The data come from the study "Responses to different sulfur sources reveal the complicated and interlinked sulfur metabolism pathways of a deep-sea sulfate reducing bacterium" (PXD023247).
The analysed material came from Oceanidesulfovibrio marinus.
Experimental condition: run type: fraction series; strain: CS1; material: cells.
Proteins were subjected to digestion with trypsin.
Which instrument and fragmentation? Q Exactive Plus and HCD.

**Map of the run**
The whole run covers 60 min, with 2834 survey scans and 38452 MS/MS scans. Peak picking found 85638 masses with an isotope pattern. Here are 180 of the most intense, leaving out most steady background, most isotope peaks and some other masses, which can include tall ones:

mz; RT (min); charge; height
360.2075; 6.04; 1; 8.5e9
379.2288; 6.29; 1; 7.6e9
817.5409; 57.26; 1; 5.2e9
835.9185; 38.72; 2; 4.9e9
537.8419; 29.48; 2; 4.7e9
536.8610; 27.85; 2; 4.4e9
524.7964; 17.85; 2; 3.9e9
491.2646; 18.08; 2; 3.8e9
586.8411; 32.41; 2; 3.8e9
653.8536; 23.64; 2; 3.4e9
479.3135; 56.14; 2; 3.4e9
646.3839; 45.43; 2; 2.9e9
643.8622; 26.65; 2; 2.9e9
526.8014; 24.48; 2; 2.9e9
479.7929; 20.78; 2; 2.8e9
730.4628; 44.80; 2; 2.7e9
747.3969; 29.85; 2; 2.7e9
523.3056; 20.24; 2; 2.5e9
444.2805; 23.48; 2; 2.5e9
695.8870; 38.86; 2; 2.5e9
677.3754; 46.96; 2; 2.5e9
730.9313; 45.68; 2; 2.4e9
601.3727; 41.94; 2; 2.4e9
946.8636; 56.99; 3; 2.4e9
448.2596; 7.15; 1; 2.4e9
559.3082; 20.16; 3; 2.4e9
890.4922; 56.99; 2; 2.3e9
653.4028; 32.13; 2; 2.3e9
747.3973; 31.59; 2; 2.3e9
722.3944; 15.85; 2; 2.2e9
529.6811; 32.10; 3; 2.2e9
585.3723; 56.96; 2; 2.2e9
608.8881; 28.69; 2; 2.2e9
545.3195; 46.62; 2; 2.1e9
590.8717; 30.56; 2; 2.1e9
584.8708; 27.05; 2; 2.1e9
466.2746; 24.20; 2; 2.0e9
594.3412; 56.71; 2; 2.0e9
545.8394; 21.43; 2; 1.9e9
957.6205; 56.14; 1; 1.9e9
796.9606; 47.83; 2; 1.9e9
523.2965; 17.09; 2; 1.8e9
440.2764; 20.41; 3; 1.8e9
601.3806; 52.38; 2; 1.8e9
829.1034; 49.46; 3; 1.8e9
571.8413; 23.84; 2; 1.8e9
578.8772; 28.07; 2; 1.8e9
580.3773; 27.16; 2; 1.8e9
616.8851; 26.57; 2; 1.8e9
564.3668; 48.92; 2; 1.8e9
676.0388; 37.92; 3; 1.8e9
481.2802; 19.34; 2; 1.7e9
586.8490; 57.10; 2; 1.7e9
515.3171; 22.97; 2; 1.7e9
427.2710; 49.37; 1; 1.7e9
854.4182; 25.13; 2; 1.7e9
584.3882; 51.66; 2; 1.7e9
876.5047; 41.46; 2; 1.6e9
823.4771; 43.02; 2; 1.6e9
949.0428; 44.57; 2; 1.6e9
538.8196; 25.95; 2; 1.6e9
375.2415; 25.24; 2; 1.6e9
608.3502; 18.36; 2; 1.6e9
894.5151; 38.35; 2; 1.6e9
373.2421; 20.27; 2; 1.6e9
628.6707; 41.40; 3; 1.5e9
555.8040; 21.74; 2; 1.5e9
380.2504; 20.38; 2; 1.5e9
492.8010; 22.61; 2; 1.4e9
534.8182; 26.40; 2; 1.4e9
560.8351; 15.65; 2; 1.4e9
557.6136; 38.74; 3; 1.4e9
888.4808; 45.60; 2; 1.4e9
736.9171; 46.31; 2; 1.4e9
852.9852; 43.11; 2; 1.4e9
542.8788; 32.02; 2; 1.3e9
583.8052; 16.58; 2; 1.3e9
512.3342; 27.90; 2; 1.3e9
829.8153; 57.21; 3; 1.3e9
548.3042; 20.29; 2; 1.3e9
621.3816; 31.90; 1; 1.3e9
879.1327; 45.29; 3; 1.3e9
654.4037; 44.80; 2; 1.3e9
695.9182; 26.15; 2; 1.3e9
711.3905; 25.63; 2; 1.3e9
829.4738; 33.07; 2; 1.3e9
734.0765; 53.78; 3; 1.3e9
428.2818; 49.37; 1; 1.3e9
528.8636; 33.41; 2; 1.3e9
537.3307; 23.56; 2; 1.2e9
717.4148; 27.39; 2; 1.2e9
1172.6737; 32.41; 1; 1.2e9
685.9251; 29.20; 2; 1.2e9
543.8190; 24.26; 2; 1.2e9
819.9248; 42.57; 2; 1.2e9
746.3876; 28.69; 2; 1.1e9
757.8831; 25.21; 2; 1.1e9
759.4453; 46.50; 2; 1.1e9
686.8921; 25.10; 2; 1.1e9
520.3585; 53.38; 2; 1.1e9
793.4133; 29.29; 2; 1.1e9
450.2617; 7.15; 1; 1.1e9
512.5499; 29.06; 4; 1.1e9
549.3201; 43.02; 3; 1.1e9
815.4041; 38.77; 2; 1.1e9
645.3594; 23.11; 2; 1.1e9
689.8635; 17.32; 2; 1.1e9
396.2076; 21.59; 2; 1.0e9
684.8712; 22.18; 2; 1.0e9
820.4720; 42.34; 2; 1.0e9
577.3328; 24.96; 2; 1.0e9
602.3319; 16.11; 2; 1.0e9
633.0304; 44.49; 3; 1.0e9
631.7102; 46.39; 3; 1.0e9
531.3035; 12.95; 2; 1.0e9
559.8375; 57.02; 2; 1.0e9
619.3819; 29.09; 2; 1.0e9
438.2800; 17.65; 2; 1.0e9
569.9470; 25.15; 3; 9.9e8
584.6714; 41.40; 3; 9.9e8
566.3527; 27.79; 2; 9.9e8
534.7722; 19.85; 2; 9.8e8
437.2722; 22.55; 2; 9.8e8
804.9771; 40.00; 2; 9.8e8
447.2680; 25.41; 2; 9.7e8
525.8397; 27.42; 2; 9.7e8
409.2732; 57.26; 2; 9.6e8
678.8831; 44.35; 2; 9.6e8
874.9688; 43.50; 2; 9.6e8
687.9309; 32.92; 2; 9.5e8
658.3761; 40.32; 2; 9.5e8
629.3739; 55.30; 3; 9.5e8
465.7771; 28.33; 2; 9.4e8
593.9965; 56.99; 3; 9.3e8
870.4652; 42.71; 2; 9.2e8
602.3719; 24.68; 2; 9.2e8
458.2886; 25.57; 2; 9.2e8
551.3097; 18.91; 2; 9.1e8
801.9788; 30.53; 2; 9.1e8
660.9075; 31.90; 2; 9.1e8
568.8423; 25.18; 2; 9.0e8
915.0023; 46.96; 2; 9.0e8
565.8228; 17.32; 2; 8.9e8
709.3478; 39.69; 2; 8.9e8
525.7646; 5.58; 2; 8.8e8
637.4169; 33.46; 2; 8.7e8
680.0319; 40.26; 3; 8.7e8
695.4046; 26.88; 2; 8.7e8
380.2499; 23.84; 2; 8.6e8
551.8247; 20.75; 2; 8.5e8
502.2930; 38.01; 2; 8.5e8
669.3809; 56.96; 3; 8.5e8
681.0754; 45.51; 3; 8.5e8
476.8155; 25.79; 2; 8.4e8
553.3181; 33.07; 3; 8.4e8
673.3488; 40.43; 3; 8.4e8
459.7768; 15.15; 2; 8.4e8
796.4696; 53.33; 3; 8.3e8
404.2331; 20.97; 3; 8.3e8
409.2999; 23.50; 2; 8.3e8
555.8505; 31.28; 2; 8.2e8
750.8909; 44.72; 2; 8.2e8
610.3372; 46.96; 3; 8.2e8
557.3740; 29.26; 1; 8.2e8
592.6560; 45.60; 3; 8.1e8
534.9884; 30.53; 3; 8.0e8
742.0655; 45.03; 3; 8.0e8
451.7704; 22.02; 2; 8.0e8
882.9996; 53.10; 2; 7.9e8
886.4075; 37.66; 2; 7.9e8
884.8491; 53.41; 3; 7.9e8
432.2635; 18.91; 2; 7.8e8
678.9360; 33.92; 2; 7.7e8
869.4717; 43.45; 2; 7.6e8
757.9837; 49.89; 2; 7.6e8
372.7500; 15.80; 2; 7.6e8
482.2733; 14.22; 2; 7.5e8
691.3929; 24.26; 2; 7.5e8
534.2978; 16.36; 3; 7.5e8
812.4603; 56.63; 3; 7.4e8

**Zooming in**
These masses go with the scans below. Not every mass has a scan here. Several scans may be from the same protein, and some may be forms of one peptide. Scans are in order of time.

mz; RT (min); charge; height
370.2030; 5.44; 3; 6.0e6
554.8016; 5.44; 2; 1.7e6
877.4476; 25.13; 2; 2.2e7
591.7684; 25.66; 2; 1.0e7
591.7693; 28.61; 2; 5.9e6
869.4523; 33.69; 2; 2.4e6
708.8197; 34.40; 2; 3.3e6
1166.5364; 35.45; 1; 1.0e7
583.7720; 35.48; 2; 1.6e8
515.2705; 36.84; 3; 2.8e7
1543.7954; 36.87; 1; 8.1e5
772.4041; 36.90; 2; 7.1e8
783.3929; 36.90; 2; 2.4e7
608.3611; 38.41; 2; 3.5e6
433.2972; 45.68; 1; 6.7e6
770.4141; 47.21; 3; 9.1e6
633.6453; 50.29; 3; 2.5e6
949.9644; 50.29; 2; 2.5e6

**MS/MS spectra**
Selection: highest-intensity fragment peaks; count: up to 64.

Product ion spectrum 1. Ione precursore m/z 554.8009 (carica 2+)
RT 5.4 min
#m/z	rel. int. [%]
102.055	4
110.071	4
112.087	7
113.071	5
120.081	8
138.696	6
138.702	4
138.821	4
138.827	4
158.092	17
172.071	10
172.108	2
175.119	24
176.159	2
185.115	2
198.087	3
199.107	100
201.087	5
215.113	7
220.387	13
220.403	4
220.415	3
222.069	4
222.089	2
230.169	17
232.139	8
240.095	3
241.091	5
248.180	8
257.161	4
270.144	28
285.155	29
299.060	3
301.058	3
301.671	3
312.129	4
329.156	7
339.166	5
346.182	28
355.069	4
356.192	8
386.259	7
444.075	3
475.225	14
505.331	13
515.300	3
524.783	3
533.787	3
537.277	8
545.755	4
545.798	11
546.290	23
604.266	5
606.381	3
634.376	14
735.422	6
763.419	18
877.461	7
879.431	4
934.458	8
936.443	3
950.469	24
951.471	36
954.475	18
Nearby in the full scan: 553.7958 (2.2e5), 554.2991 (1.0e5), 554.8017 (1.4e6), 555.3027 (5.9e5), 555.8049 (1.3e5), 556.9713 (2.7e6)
Proposed sequence: FK[+229.1629]EENGR
Probability: 98%
Fragment assignments: 346.182 (y3), 175.119 (y1), 546.290 (parent-17^2+), 763.419 (b4), 230.169 (tag ion), 158.092 (y1-17), 634.376 (b3), 475.225 (y4), 505.331 (b2), 545.798 (parent-18^2+), 120.081 (F immonium), 232.139 (y2), 215.113 (y2-17), 329.156 (y3-17), 112.087 (R-17 immonium), 877.461 (b5), 735.422 (a4), 604.266 (y5), 102.055 (E immonium), 606.381 (a3)

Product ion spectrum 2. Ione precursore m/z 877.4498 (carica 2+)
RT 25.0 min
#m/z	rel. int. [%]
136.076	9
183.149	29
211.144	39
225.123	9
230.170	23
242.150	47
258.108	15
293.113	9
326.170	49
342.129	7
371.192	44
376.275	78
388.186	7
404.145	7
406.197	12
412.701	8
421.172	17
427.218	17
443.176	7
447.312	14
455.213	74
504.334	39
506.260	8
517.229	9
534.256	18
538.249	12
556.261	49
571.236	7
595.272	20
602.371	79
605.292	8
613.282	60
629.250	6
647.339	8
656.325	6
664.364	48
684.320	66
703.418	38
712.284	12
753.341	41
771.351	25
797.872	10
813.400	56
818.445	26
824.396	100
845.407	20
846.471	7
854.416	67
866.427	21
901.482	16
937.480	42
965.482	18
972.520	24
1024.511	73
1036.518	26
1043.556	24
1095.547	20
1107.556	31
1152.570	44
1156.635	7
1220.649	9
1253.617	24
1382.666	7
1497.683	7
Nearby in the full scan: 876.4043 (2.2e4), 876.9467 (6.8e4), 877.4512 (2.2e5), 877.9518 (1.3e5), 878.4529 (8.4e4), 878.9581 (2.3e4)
Proposed sequence: IQEYLAAM[+15.9949]DTPEK[+229.1629]
Probability: 99%
Fragment assignments: 602.371 (y3), 376.275 (y1), 242.150 (b2), 371.192 (b3), 703.418 (y4), 1107.556 (y8), 818.445 (y5), 1036.518 (y7), 972.520 (y7-64), 1043.556 (y8-64), 230.170 (tag ion), 534.256 (b4), 965.482 (y6), 421.172 (internal-QEY), 901.482 (y6-64), 406.197 (internal-EYL), 517.229 (b4-17), 136.076 (Y immonium), 1220.649 (y9), 225.123 (b2-17), 647.339 (b5), 506.260 (a4), 1156.635 (y9-64), 443.176 (internal-DTPE), 388.186 (internal-EYL-18)

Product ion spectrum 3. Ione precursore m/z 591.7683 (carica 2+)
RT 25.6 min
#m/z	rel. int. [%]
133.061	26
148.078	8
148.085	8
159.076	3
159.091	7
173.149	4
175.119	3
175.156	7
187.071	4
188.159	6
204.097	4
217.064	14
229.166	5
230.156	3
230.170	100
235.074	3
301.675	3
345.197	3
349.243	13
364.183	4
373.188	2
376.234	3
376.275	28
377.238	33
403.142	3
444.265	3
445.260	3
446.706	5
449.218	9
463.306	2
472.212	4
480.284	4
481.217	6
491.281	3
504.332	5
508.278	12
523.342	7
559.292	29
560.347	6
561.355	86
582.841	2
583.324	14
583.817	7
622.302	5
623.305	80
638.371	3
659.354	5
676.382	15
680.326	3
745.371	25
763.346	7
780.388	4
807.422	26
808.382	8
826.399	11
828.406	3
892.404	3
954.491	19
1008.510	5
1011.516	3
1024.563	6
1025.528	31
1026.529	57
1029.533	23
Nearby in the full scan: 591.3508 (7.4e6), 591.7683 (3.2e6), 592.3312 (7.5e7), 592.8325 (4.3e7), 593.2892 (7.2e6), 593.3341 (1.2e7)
Proposed sequence: [+229.1629]-DVDWM[+15.9949]SAN
Probability: 90%
Fragment assignments: 230.170 (tag ion), 559.292 (b3), 133.061 (y1), 745.371 (b4), 159.091 (W immonium), 204.097 (y2), 187.071 (y2-17), 892.404 (b5), 444.265 (b2), 828.406 (b5-64), 345.197 (b1)

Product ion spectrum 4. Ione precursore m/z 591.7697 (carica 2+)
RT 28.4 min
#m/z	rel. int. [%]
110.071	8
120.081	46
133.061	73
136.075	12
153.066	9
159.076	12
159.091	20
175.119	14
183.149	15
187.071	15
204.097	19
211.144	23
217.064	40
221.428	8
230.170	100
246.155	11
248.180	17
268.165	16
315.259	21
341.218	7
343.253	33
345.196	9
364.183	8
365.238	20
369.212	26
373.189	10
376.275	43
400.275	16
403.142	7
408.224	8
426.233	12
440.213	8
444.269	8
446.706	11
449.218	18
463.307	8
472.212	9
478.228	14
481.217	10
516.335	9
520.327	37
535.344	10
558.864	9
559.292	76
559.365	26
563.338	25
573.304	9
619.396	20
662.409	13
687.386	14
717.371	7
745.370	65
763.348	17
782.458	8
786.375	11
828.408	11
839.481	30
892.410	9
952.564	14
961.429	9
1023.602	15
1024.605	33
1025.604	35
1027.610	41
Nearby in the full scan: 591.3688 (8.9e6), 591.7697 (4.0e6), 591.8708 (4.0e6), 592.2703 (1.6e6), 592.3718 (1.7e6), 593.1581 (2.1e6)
The same precursor as scan 3, but 3 min later. Shared peaks include that scan's b1, b2, b3, b4, b5, y1 and y2.
Proposed sequence: [+229.1629]-DVDWM[+15.9949]SAN
Probability: 99%
Fragment assignments: 230.170 (tag ion), 559.292 (b3), 133.061 (y1), 745.370 (b4), 159.091 (W immonium), 204.097 (y2), 187.071 (y2-17), 828.408 (b5-64), 345.196 (b1), 892.410 (b5), 961.429 (b6-18), 444.269 (b2), 717.371 (a4)

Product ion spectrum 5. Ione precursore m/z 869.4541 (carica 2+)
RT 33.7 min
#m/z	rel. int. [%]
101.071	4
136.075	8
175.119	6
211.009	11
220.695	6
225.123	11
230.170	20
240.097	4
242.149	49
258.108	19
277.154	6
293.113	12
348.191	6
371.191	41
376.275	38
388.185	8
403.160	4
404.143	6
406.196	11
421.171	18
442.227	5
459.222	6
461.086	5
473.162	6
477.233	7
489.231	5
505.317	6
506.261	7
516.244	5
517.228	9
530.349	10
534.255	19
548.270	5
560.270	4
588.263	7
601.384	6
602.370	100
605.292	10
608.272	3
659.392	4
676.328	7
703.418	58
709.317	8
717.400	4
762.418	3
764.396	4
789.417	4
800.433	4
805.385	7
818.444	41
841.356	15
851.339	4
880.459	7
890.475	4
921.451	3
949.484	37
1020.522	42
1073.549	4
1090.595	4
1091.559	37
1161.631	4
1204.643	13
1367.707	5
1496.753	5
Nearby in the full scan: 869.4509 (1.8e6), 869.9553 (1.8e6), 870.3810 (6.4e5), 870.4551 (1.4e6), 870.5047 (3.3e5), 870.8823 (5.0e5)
Relative to scan 2, this peptide measures about 15.99 Da lighter. Shared peaks include scan 2's b2, b3, b4, y1, y3, y4 and y5. Moved by the same mass: that scan's y6 to 949.484, y7 to 1020.522, y8 to 1091.559, y9 to 1204.643.
Proposed sequence: IQEYLAAMDTPEK[+229.1629]
Probability: 99%
Fragment assignments: 602.370 (y3), 703.418 (y4), 242.149 (b2), 1020.522 (y7), 818.444 (y5), 371.191 (b3), 376.275 (y1), 1091.559 (y8), 949.484 (y6), 230.170 (tag ion), 258.108 (internal-QE), 534.255 (b4), 421.171 (internal-QEY), 1204.643 (y9), 293.113 (internal-EY), 225.123 (b2-17), 406.196 (internal-EYL), 517.228 (b4-17), 136.075 (Y immonium), 388.185 (internal-EYL-18), 477.233 (internal-EYLA), 506.261 (a4), 277.154 (internal-YL), 505.317 (y2), 348.191 (internal-YLA), 1367.707 (y10), 1496.753 (y11), 516.244 (b4-18), 800.433 (y5-18), 1073.549 (y8-18), 101.071 (Q immonium), 240.097 (internal-QE-18), 403.160 (internal-QEY-18), 789.417 (b7)

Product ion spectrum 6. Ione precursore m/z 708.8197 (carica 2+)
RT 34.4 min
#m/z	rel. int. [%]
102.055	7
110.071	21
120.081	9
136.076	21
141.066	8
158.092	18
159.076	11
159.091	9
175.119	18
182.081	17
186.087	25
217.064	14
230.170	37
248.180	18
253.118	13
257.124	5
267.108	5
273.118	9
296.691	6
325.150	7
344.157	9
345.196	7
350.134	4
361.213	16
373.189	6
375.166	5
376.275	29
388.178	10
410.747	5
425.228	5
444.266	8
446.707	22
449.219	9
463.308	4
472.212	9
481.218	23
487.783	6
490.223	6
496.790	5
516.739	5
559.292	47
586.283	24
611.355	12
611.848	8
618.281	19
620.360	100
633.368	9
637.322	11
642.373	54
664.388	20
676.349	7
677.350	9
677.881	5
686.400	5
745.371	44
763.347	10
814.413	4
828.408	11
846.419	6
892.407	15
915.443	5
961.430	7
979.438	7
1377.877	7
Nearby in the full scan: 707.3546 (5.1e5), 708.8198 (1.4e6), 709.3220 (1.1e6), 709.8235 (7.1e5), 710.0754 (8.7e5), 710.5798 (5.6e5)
Compared with scan 4, this peptide measures about 234.10 Da heavier. The peaks in common include that scan's b1, b2, b3, b4 and b5.
Proposed sequence: [+229.1629]-DVDWM[+15.9949]SANAY
Probability: 99%
Fragment assignments: 559.292 (b3), 745.371 (b4), 230.170 (tag ion), 136.076 (Y immonium), 182.081 (y1), 892.407 (b5), 253.118 (y2), 828.408 (b5-64), 273.118 (internal-SAN), 344.157 (internal-SANA), 159.091 (W immonium), 444.266 (b2), 979.438 (b6), 961.430 (b6-18), 345.196 (b1), 257.124 (internal-ANA), 915.443 (b6-64), 350.134 (y3-17)

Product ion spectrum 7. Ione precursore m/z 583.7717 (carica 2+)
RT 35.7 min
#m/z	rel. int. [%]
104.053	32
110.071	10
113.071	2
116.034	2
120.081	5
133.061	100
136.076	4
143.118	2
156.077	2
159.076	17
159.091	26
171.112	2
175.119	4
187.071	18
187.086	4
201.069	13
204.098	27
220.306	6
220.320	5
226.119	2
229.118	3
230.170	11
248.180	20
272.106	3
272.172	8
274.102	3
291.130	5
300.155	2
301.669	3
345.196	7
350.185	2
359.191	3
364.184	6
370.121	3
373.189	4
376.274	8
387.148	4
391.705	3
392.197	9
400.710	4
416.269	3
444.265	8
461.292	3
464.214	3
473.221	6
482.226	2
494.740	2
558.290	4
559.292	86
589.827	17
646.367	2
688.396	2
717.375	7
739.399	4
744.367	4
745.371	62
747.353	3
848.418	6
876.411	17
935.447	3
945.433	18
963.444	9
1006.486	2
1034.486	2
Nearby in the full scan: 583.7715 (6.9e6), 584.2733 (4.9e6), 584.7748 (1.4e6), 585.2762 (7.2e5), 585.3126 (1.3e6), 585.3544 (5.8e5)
Against scan 3, this peptide measures about 15.99 Da lighter. Recurring here: that scan's b1, b2, b3, b4, y1 and y2. Shifted by that mass: that scan's b5 to 876.411.
Proposed sequence: [+229.1629]-DVDWMSAN
Probability: 99%
Fragment assignments: 133.061 (y1), 559.292 (b3), 745.371 (b4), 104.053 (M immonium), 204.098 (y2), 159.091 (W immonium), 187.071 (y2-17), 945.433 (b6-18), 876.411 (b5), 159.076 (internal-SA), 230.170 (tag ion), 963.444 (b6), 444.265 (b2), 345.196 (b1), 717.375 (a4), 848.418 (a5), 291.130 (y3), 274.102 (y3-17), 935.447 (a6), 416.269 (a2), 1006.486 (a7), 1034.486 (b7), 116.034 (y1-17)

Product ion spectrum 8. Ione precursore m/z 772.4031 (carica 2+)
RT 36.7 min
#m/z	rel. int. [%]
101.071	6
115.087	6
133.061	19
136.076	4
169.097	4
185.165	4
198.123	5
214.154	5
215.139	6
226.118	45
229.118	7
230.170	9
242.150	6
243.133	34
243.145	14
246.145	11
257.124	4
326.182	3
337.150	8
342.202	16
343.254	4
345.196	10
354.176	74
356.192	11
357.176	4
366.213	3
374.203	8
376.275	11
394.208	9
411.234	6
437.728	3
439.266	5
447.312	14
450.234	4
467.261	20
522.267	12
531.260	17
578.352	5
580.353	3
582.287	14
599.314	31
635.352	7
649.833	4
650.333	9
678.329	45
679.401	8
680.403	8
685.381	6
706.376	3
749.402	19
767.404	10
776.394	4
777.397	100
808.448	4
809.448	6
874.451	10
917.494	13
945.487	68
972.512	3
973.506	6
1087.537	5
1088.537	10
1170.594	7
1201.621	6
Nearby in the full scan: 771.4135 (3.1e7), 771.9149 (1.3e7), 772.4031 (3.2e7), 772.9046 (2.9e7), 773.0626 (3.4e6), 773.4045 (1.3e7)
Proposed sequence: [+229.1629]-DGEFVPAPQQLN
Probability: 99%
Fragment assignments: 777.397 (b5), 354.176 (internal-PQQ), 945.487 (b7), 226.118 (internal-PQ), 678.329 (b4), 599.314 (y5), 467.261 (internal-PQQL), 133.061 (y1), 749.402 (a5), 531.260 (b3), 582.287 (y5-17), 917.494 (a7), 522.267 (internal-PAPQQ), 356.192 (y3-18), 246.145 (y2), 767.404 (y7), 874.451 (b6), 345.196 (b1), 650.333 (a4), 230.170 (tag ion), 394.208 (internal-PAPQ), 374.203 (y3), 635.352 (internal-PAPQQL), 1170.594 (b9), 229.118 (y2-17), 101.071 (Q immonium), 242.150 (internal-QL), 214.154 (internal-QL-28), 198.123 (internal-PQ-28), 169.097 (internal-PA), 257.124 (internal-QQ), 357.176 (y3-17)

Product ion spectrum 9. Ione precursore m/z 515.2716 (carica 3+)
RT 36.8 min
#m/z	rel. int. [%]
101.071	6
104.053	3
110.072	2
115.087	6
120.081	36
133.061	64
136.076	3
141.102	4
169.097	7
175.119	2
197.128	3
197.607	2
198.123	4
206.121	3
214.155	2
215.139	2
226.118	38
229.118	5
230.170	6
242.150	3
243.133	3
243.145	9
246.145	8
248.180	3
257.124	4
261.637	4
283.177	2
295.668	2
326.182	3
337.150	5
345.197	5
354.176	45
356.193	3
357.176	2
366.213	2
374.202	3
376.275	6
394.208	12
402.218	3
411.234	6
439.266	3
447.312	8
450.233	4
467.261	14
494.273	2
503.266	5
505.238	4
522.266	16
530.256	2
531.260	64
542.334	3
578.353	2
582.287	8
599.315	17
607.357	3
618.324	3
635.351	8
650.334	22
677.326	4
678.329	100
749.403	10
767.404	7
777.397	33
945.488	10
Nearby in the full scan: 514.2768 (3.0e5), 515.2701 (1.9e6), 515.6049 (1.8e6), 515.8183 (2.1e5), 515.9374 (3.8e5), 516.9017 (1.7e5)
The same neutral mass as scan 8, in a different charge state and at about the same time. Shared peaks include that scan's b4, b5, b7, y1, y2, y3, y5 and y7.
Proposed sequence: [+229.1629]-DGEFVPAPQQLN
Probability: 99%
Fragment assignments: 678.329 (b4), 133.061 (y1), 531.260 (b3), 354.176 (internal-PQQ), 226.118 (internal-PQ), 120.081 (F immonium), 777.397 (b5), 650.334 (a4), 599.315 (y5), 522.266 (internal-PAPQQ), 467.261 (internal-PQQL), 394.208 (internal-PAPQ), 945.488 (b7), 749.403 (a5), 246.145 (y2), 635.351 (internal-PAPQQL), 582.287 (y5-17), 767.404 (y7), 169.097 (internal-PA), 101.071 (Q immonium), 230.170 (tag ion), 503.266 (a3), 229.118 (y2-17), 345.197 (b1), 141.102 (internal-PA-28), 198.123 (internal-PQ-28), 257.124 (internal-QQ), 242.150 (internal-QL), 402.218 (b2), 356.193 (y3-18), 197.128 (internal-VP), 374.202 (y3), 357.176 (y3-17), 214.155 (internal-QL-28)

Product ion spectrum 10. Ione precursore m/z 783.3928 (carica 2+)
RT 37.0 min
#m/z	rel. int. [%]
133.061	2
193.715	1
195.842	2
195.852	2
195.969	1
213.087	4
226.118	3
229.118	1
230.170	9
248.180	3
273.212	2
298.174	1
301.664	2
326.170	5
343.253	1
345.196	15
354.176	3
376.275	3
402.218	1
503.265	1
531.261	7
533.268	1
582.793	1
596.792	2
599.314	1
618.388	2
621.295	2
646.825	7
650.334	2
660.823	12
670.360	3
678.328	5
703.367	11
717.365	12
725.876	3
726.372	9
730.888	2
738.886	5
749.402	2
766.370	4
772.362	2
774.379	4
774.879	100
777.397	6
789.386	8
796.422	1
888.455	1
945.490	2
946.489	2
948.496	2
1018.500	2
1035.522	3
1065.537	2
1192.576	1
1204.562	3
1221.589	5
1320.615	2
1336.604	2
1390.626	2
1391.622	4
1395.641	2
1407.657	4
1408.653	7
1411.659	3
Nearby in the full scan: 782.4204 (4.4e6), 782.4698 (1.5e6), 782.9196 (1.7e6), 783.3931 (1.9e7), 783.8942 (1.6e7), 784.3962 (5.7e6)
Proposed sequence: no peptide assigned

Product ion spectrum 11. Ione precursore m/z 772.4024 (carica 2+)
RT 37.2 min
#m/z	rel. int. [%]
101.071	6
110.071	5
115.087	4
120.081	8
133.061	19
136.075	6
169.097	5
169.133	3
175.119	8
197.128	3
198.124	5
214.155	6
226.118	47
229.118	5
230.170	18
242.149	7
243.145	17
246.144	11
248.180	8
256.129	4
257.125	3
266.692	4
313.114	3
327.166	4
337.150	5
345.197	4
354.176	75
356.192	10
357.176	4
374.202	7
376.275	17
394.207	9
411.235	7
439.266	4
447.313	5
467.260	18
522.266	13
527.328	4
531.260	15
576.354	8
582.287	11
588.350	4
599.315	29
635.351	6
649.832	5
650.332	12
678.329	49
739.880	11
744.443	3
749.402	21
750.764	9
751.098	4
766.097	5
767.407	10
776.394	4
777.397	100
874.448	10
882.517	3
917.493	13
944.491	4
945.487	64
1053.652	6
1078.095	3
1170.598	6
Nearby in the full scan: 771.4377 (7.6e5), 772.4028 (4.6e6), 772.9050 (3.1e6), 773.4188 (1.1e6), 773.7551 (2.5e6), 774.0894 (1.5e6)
The same precursor as scan 8. Recurring here: scan 8's b6, b7, b9, y1, y2, y3, y5 and y7.
Proposed sequence: [+229.1629]-DGEFVPAPQQLN
Probability: 99%
Fragment assignments: 777.397 (b5), 354.176 (internal-PQQ), 945.487 (b7), 678.329 (b4), 226.118 (internal-PQ), 599.315 (y5), 749.402 (a5), 133.061 (y1), 467.260 (internal-PQQL), 230.170 (tag ion), 531.260 (b3), 522.266 (internal-PAPQQ), 917.493 (a7), 650.332 (a4), 582.287 (y5-17), 246.144 (y2), 767.407 (y7), 874.448 (b6), 356.192 (y3-18), 394.207 (internal-PAPQ), 120.081 (F immonium), 374.202 (y3), 242.149 (internal-QL), 214.155 (internal-QL-28), 101.071 (Q immonium), 635.351 (internal-PAPQQL), 1170.598 (b9), 169.097 (internal-PA), 229.118 (y2-17), 198.124 (internal-PQ-28), 357.176 (y3-17), 345.197 (b1), 197.128 (internal-VP), 257.125 (internal-QQ), 169.133 (internal-VP-28)

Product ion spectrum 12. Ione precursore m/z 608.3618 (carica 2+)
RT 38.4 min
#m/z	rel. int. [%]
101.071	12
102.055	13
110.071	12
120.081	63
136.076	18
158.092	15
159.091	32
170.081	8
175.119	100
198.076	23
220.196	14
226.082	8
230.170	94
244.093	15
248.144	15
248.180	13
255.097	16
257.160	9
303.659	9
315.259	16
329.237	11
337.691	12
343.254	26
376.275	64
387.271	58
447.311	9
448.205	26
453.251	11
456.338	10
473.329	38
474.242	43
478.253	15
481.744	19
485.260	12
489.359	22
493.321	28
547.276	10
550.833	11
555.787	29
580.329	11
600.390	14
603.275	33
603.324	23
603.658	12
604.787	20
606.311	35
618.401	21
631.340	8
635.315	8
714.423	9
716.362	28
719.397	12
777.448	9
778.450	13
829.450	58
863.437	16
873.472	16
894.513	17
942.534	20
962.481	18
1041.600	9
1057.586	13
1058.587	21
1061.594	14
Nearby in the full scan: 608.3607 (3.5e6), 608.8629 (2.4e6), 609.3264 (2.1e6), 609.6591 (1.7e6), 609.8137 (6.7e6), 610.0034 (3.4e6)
Proposed sequence: [+229.1629]-ILEEDLVR
Probability: 99%
Fragment assignments: 175.119 (y1), 230.170 (tag ion), 387.271 (y3), 829.450 (b5), 343.254 (b1), 942.534 (b6), 873.472 (y7), 315.259 (a1), 158.092 (y1-17), 102.055 (E immonium), 456.338 (b2), 257.160 (y2-17), 1041.600 (b7), 714.423 (b4), 631.340 (y5)

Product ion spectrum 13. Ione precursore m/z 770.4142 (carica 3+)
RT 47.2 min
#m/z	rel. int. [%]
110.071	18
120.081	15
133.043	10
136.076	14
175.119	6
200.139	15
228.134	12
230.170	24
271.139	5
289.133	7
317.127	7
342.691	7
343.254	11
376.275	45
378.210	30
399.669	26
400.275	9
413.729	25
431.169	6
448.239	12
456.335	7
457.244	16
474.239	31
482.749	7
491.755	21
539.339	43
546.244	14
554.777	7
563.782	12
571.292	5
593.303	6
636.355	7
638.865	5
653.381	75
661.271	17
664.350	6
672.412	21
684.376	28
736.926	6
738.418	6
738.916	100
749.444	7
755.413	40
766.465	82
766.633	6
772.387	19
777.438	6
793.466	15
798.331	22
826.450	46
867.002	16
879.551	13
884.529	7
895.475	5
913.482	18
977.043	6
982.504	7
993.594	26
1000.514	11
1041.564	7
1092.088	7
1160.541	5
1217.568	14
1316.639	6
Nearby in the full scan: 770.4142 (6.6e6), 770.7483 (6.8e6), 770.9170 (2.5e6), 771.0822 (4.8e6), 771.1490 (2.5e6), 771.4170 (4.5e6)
Proposed sequence: [+229.1629]-EDPLAASSC[+57.0215]GVNILNYK[+229.1629]
Probability: 99%
Fragment assignments: 766.465 (y4), 653.381 (y3), 826.450 (b6), 376.275 (y1), 539.339 (y2), 755.413 (b5), 474.239 (b2), 684.376 (b4), 993.594 (y6), 230.170 (tag ion), 913.482 (b7), 200.139 (internal-NI-28), 136.076 (Y immonium), 1217.568 (b10), 879.551 (y5), 228.134 (internal-NI), 1000.514 (b8), 133.043 (C(cam) immonium), 636.355 (y3-17), 749.444 (y4-17), 317.127 (internal-C[+57.0215]GV), 982.504 (b8-18), 1316.639 (b11), 431.169 (internal-C[+57.0215]GVN), 271.139 (internal-GVN), 895.475 (b7-18), 1160.541 (b9), 571.292 (b3)

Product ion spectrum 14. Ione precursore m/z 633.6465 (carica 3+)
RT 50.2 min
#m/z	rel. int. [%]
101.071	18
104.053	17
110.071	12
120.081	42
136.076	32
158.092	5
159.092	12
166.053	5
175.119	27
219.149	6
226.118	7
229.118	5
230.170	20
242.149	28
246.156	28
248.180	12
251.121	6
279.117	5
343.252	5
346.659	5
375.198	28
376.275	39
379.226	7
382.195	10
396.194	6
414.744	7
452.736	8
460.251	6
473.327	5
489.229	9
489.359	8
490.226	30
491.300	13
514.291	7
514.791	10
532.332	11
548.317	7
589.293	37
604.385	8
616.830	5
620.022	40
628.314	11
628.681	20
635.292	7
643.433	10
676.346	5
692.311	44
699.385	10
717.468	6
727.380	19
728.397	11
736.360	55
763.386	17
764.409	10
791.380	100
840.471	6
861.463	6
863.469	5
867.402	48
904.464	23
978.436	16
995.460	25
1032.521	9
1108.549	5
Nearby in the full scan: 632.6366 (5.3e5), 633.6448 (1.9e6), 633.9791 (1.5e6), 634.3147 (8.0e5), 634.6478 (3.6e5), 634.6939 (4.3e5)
Proposed sequence: [+229.1629]-M[+15.9949]EEGVIQMFVDEAR
Probability: 99%
Fragment assignments: 791.380 (b5), 736.360 (y6), 867.402 (y7), 692.311 (b4), 120.081 (F immonium), 589.293 (y5), 490.226 (y4), 242.149 (internal-IQ), 246.156 (y2), 375.198 (y3), 175.119 (y1), 995.460 (y8), 904.464 (b6), 230.170 (tag ion), 727.380 (b5-64), 101.071 (Q immonium), 104.053 (M immonium), 763.386 (a5), 978.436 (y8-17), 628.314 (b4-64), 489.229 (y8-18^2+), 1032.521 (b7), 635.292 (b3), 251.121 (internal-MF-28), 840.471 (b6-64), 158.092 (y1-17), 1108.549 (y9), 279.117 (internal-MF)

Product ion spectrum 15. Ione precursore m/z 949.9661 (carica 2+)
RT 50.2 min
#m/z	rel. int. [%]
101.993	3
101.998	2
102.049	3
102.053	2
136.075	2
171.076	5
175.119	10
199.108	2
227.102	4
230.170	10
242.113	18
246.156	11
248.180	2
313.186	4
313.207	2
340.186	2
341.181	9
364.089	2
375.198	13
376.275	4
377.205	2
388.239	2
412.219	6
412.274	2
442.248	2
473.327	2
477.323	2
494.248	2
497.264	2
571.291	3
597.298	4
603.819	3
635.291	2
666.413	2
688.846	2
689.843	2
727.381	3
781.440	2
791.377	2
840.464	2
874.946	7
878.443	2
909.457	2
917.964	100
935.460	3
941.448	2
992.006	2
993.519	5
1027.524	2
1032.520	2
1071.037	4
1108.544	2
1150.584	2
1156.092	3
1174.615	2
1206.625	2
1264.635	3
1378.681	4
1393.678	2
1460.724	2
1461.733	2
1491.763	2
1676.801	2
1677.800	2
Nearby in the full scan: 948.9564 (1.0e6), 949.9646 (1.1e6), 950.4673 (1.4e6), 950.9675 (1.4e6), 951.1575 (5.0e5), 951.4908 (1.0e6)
Same neutral mass as scan 14, in a different charge state and at about the same time. Shared peaks include scan 14's b3, b5, b7, y1, y2, y3 and y9.
Proposed sequence: [+229.1629]-M[+15.9949]EEGVIQMFVDEAR
Probability: 99%
Fragment assignments: 917.964 (parent-64^2+), 375.198 (y3), 246.156 (y2), 175.119 (y1), 230.170 (tag ion), 571.291 (b3-64), 727.381 (b5-64), 1264.635 (y11), 840.464 (b6-64), 442.248 (b2-64), 1108.544 (y9), 791.377 (b5), 1461.733 (b11-64 M+1), 941.448 (parent-17^2+), 377.205 (b1), 1460.724 (b11-64), 1393.678 (y12), 635.291 (b3), 102.053 (E immonium), 1032.520 (b7)

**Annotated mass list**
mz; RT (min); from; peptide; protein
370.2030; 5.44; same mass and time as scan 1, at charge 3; FK[+229.1629]EENGR; Branched-chain amino acid ABC transporter substrate-binding protein (A0ABX6NFS6)
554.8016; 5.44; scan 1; FK[+229.1629]EENGR; Branched-chain amino acid ABC transporter substrate-binding protein (A0ABX6NFS6)
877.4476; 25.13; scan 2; IQEYLAAM[+15.9949]DTPEK[+229.1629]; Branched-chain amino acid ABC transporter substrate-binding protein (A0ABX6NFS6)
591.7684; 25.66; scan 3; [+229.1629]-DVDWM[+15.9949]SAN; Branched-chain amino acid ABC transporter substrate-binding protein (A0ABX6NFS6)
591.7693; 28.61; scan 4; [+229.1629]-DVDWM[+15.9949]SAN; Branched-chain amino acid ABC transporter substrate-binding protein (A0ABX6NFS6)
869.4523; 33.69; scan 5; IQEYLAAMDTPEK[+229.1629]; Branched-chain amino acid ABC transporter substrate-binding protein (A0ABX6NFS6)
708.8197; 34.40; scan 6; [+229.1629]-DVDWM[+15.9949]SANAY; Branched-chain amino acid ABC transporter substrate-binding protein (A0ABX6NFS6)
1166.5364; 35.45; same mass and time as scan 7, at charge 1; [+229.1629]-DVDWMSAN; Branched-chain amino acid ABC transporter substrate-binding protein (A0ABX6NFS6)
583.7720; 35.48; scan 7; [+229.1629]-DVDWMSAN; Branched-chain amino acid ABC transporter substrate-binding protein (A0ABX6NFS6)
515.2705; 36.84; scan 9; [+229.1629]-DGEFVPAPQQLN; Branched-chain amino acid ABC transporter substrate-binding protein (A0ABX6NFS6)
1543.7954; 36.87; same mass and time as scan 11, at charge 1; [+229.1629]-DGEFVPAPQQLN; Branched-chain amino acid ABC transporter substrate-binding protein (A0ABX6NFS6)
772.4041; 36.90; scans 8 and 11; [+229.1629]-DGEFVPAPQQLN; Branched-chain amino acid ABC transporter substrate-binding protein (A0ABX6NFS6)
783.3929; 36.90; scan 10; unlabelled; -
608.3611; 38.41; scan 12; [+229.1629]-ILEEDLVR; STAS domain-containing protein (A0A6P1ZLS5)
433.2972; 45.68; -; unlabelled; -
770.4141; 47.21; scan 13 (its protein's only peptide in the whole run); [+229.1629]-EDPLAASSC[+57.0215]GVNILNYK[+229.1629]; Branched-chain amino acid ABC transporter permease (A0A6P1ZHK7) (rests on one peptide)
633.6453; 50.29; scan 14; [+229.1629]-M[+15.9949]EEGVIQMFVDEAR; STAS domain-containing protein (A0A6P1ZLS5)
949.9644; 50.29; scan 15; [+229.1629]-M[+15.9949]EEGVIQMFVDEAR; STAS domain-containing protein (A0A6P1ZLS5)

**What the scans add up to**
- Scans 1, 2, 3, 4, 5, 6, 7, 8, 9 and 11: 5 peptides of Branched-chain amino acid ABC transporter substrate-binding protein (E8L03_05720, A0ABX6NFS6). These scans cover residues 296-312, 332-344 and 372-383 of its 383 residues.
- Scans 12, 14 and 15: 2 peptides of STAS domain-containing protein (DQK91_02215, A0A6P1ZLS5). These scans cover residues 1-14 and 228-235 of its 421 residues.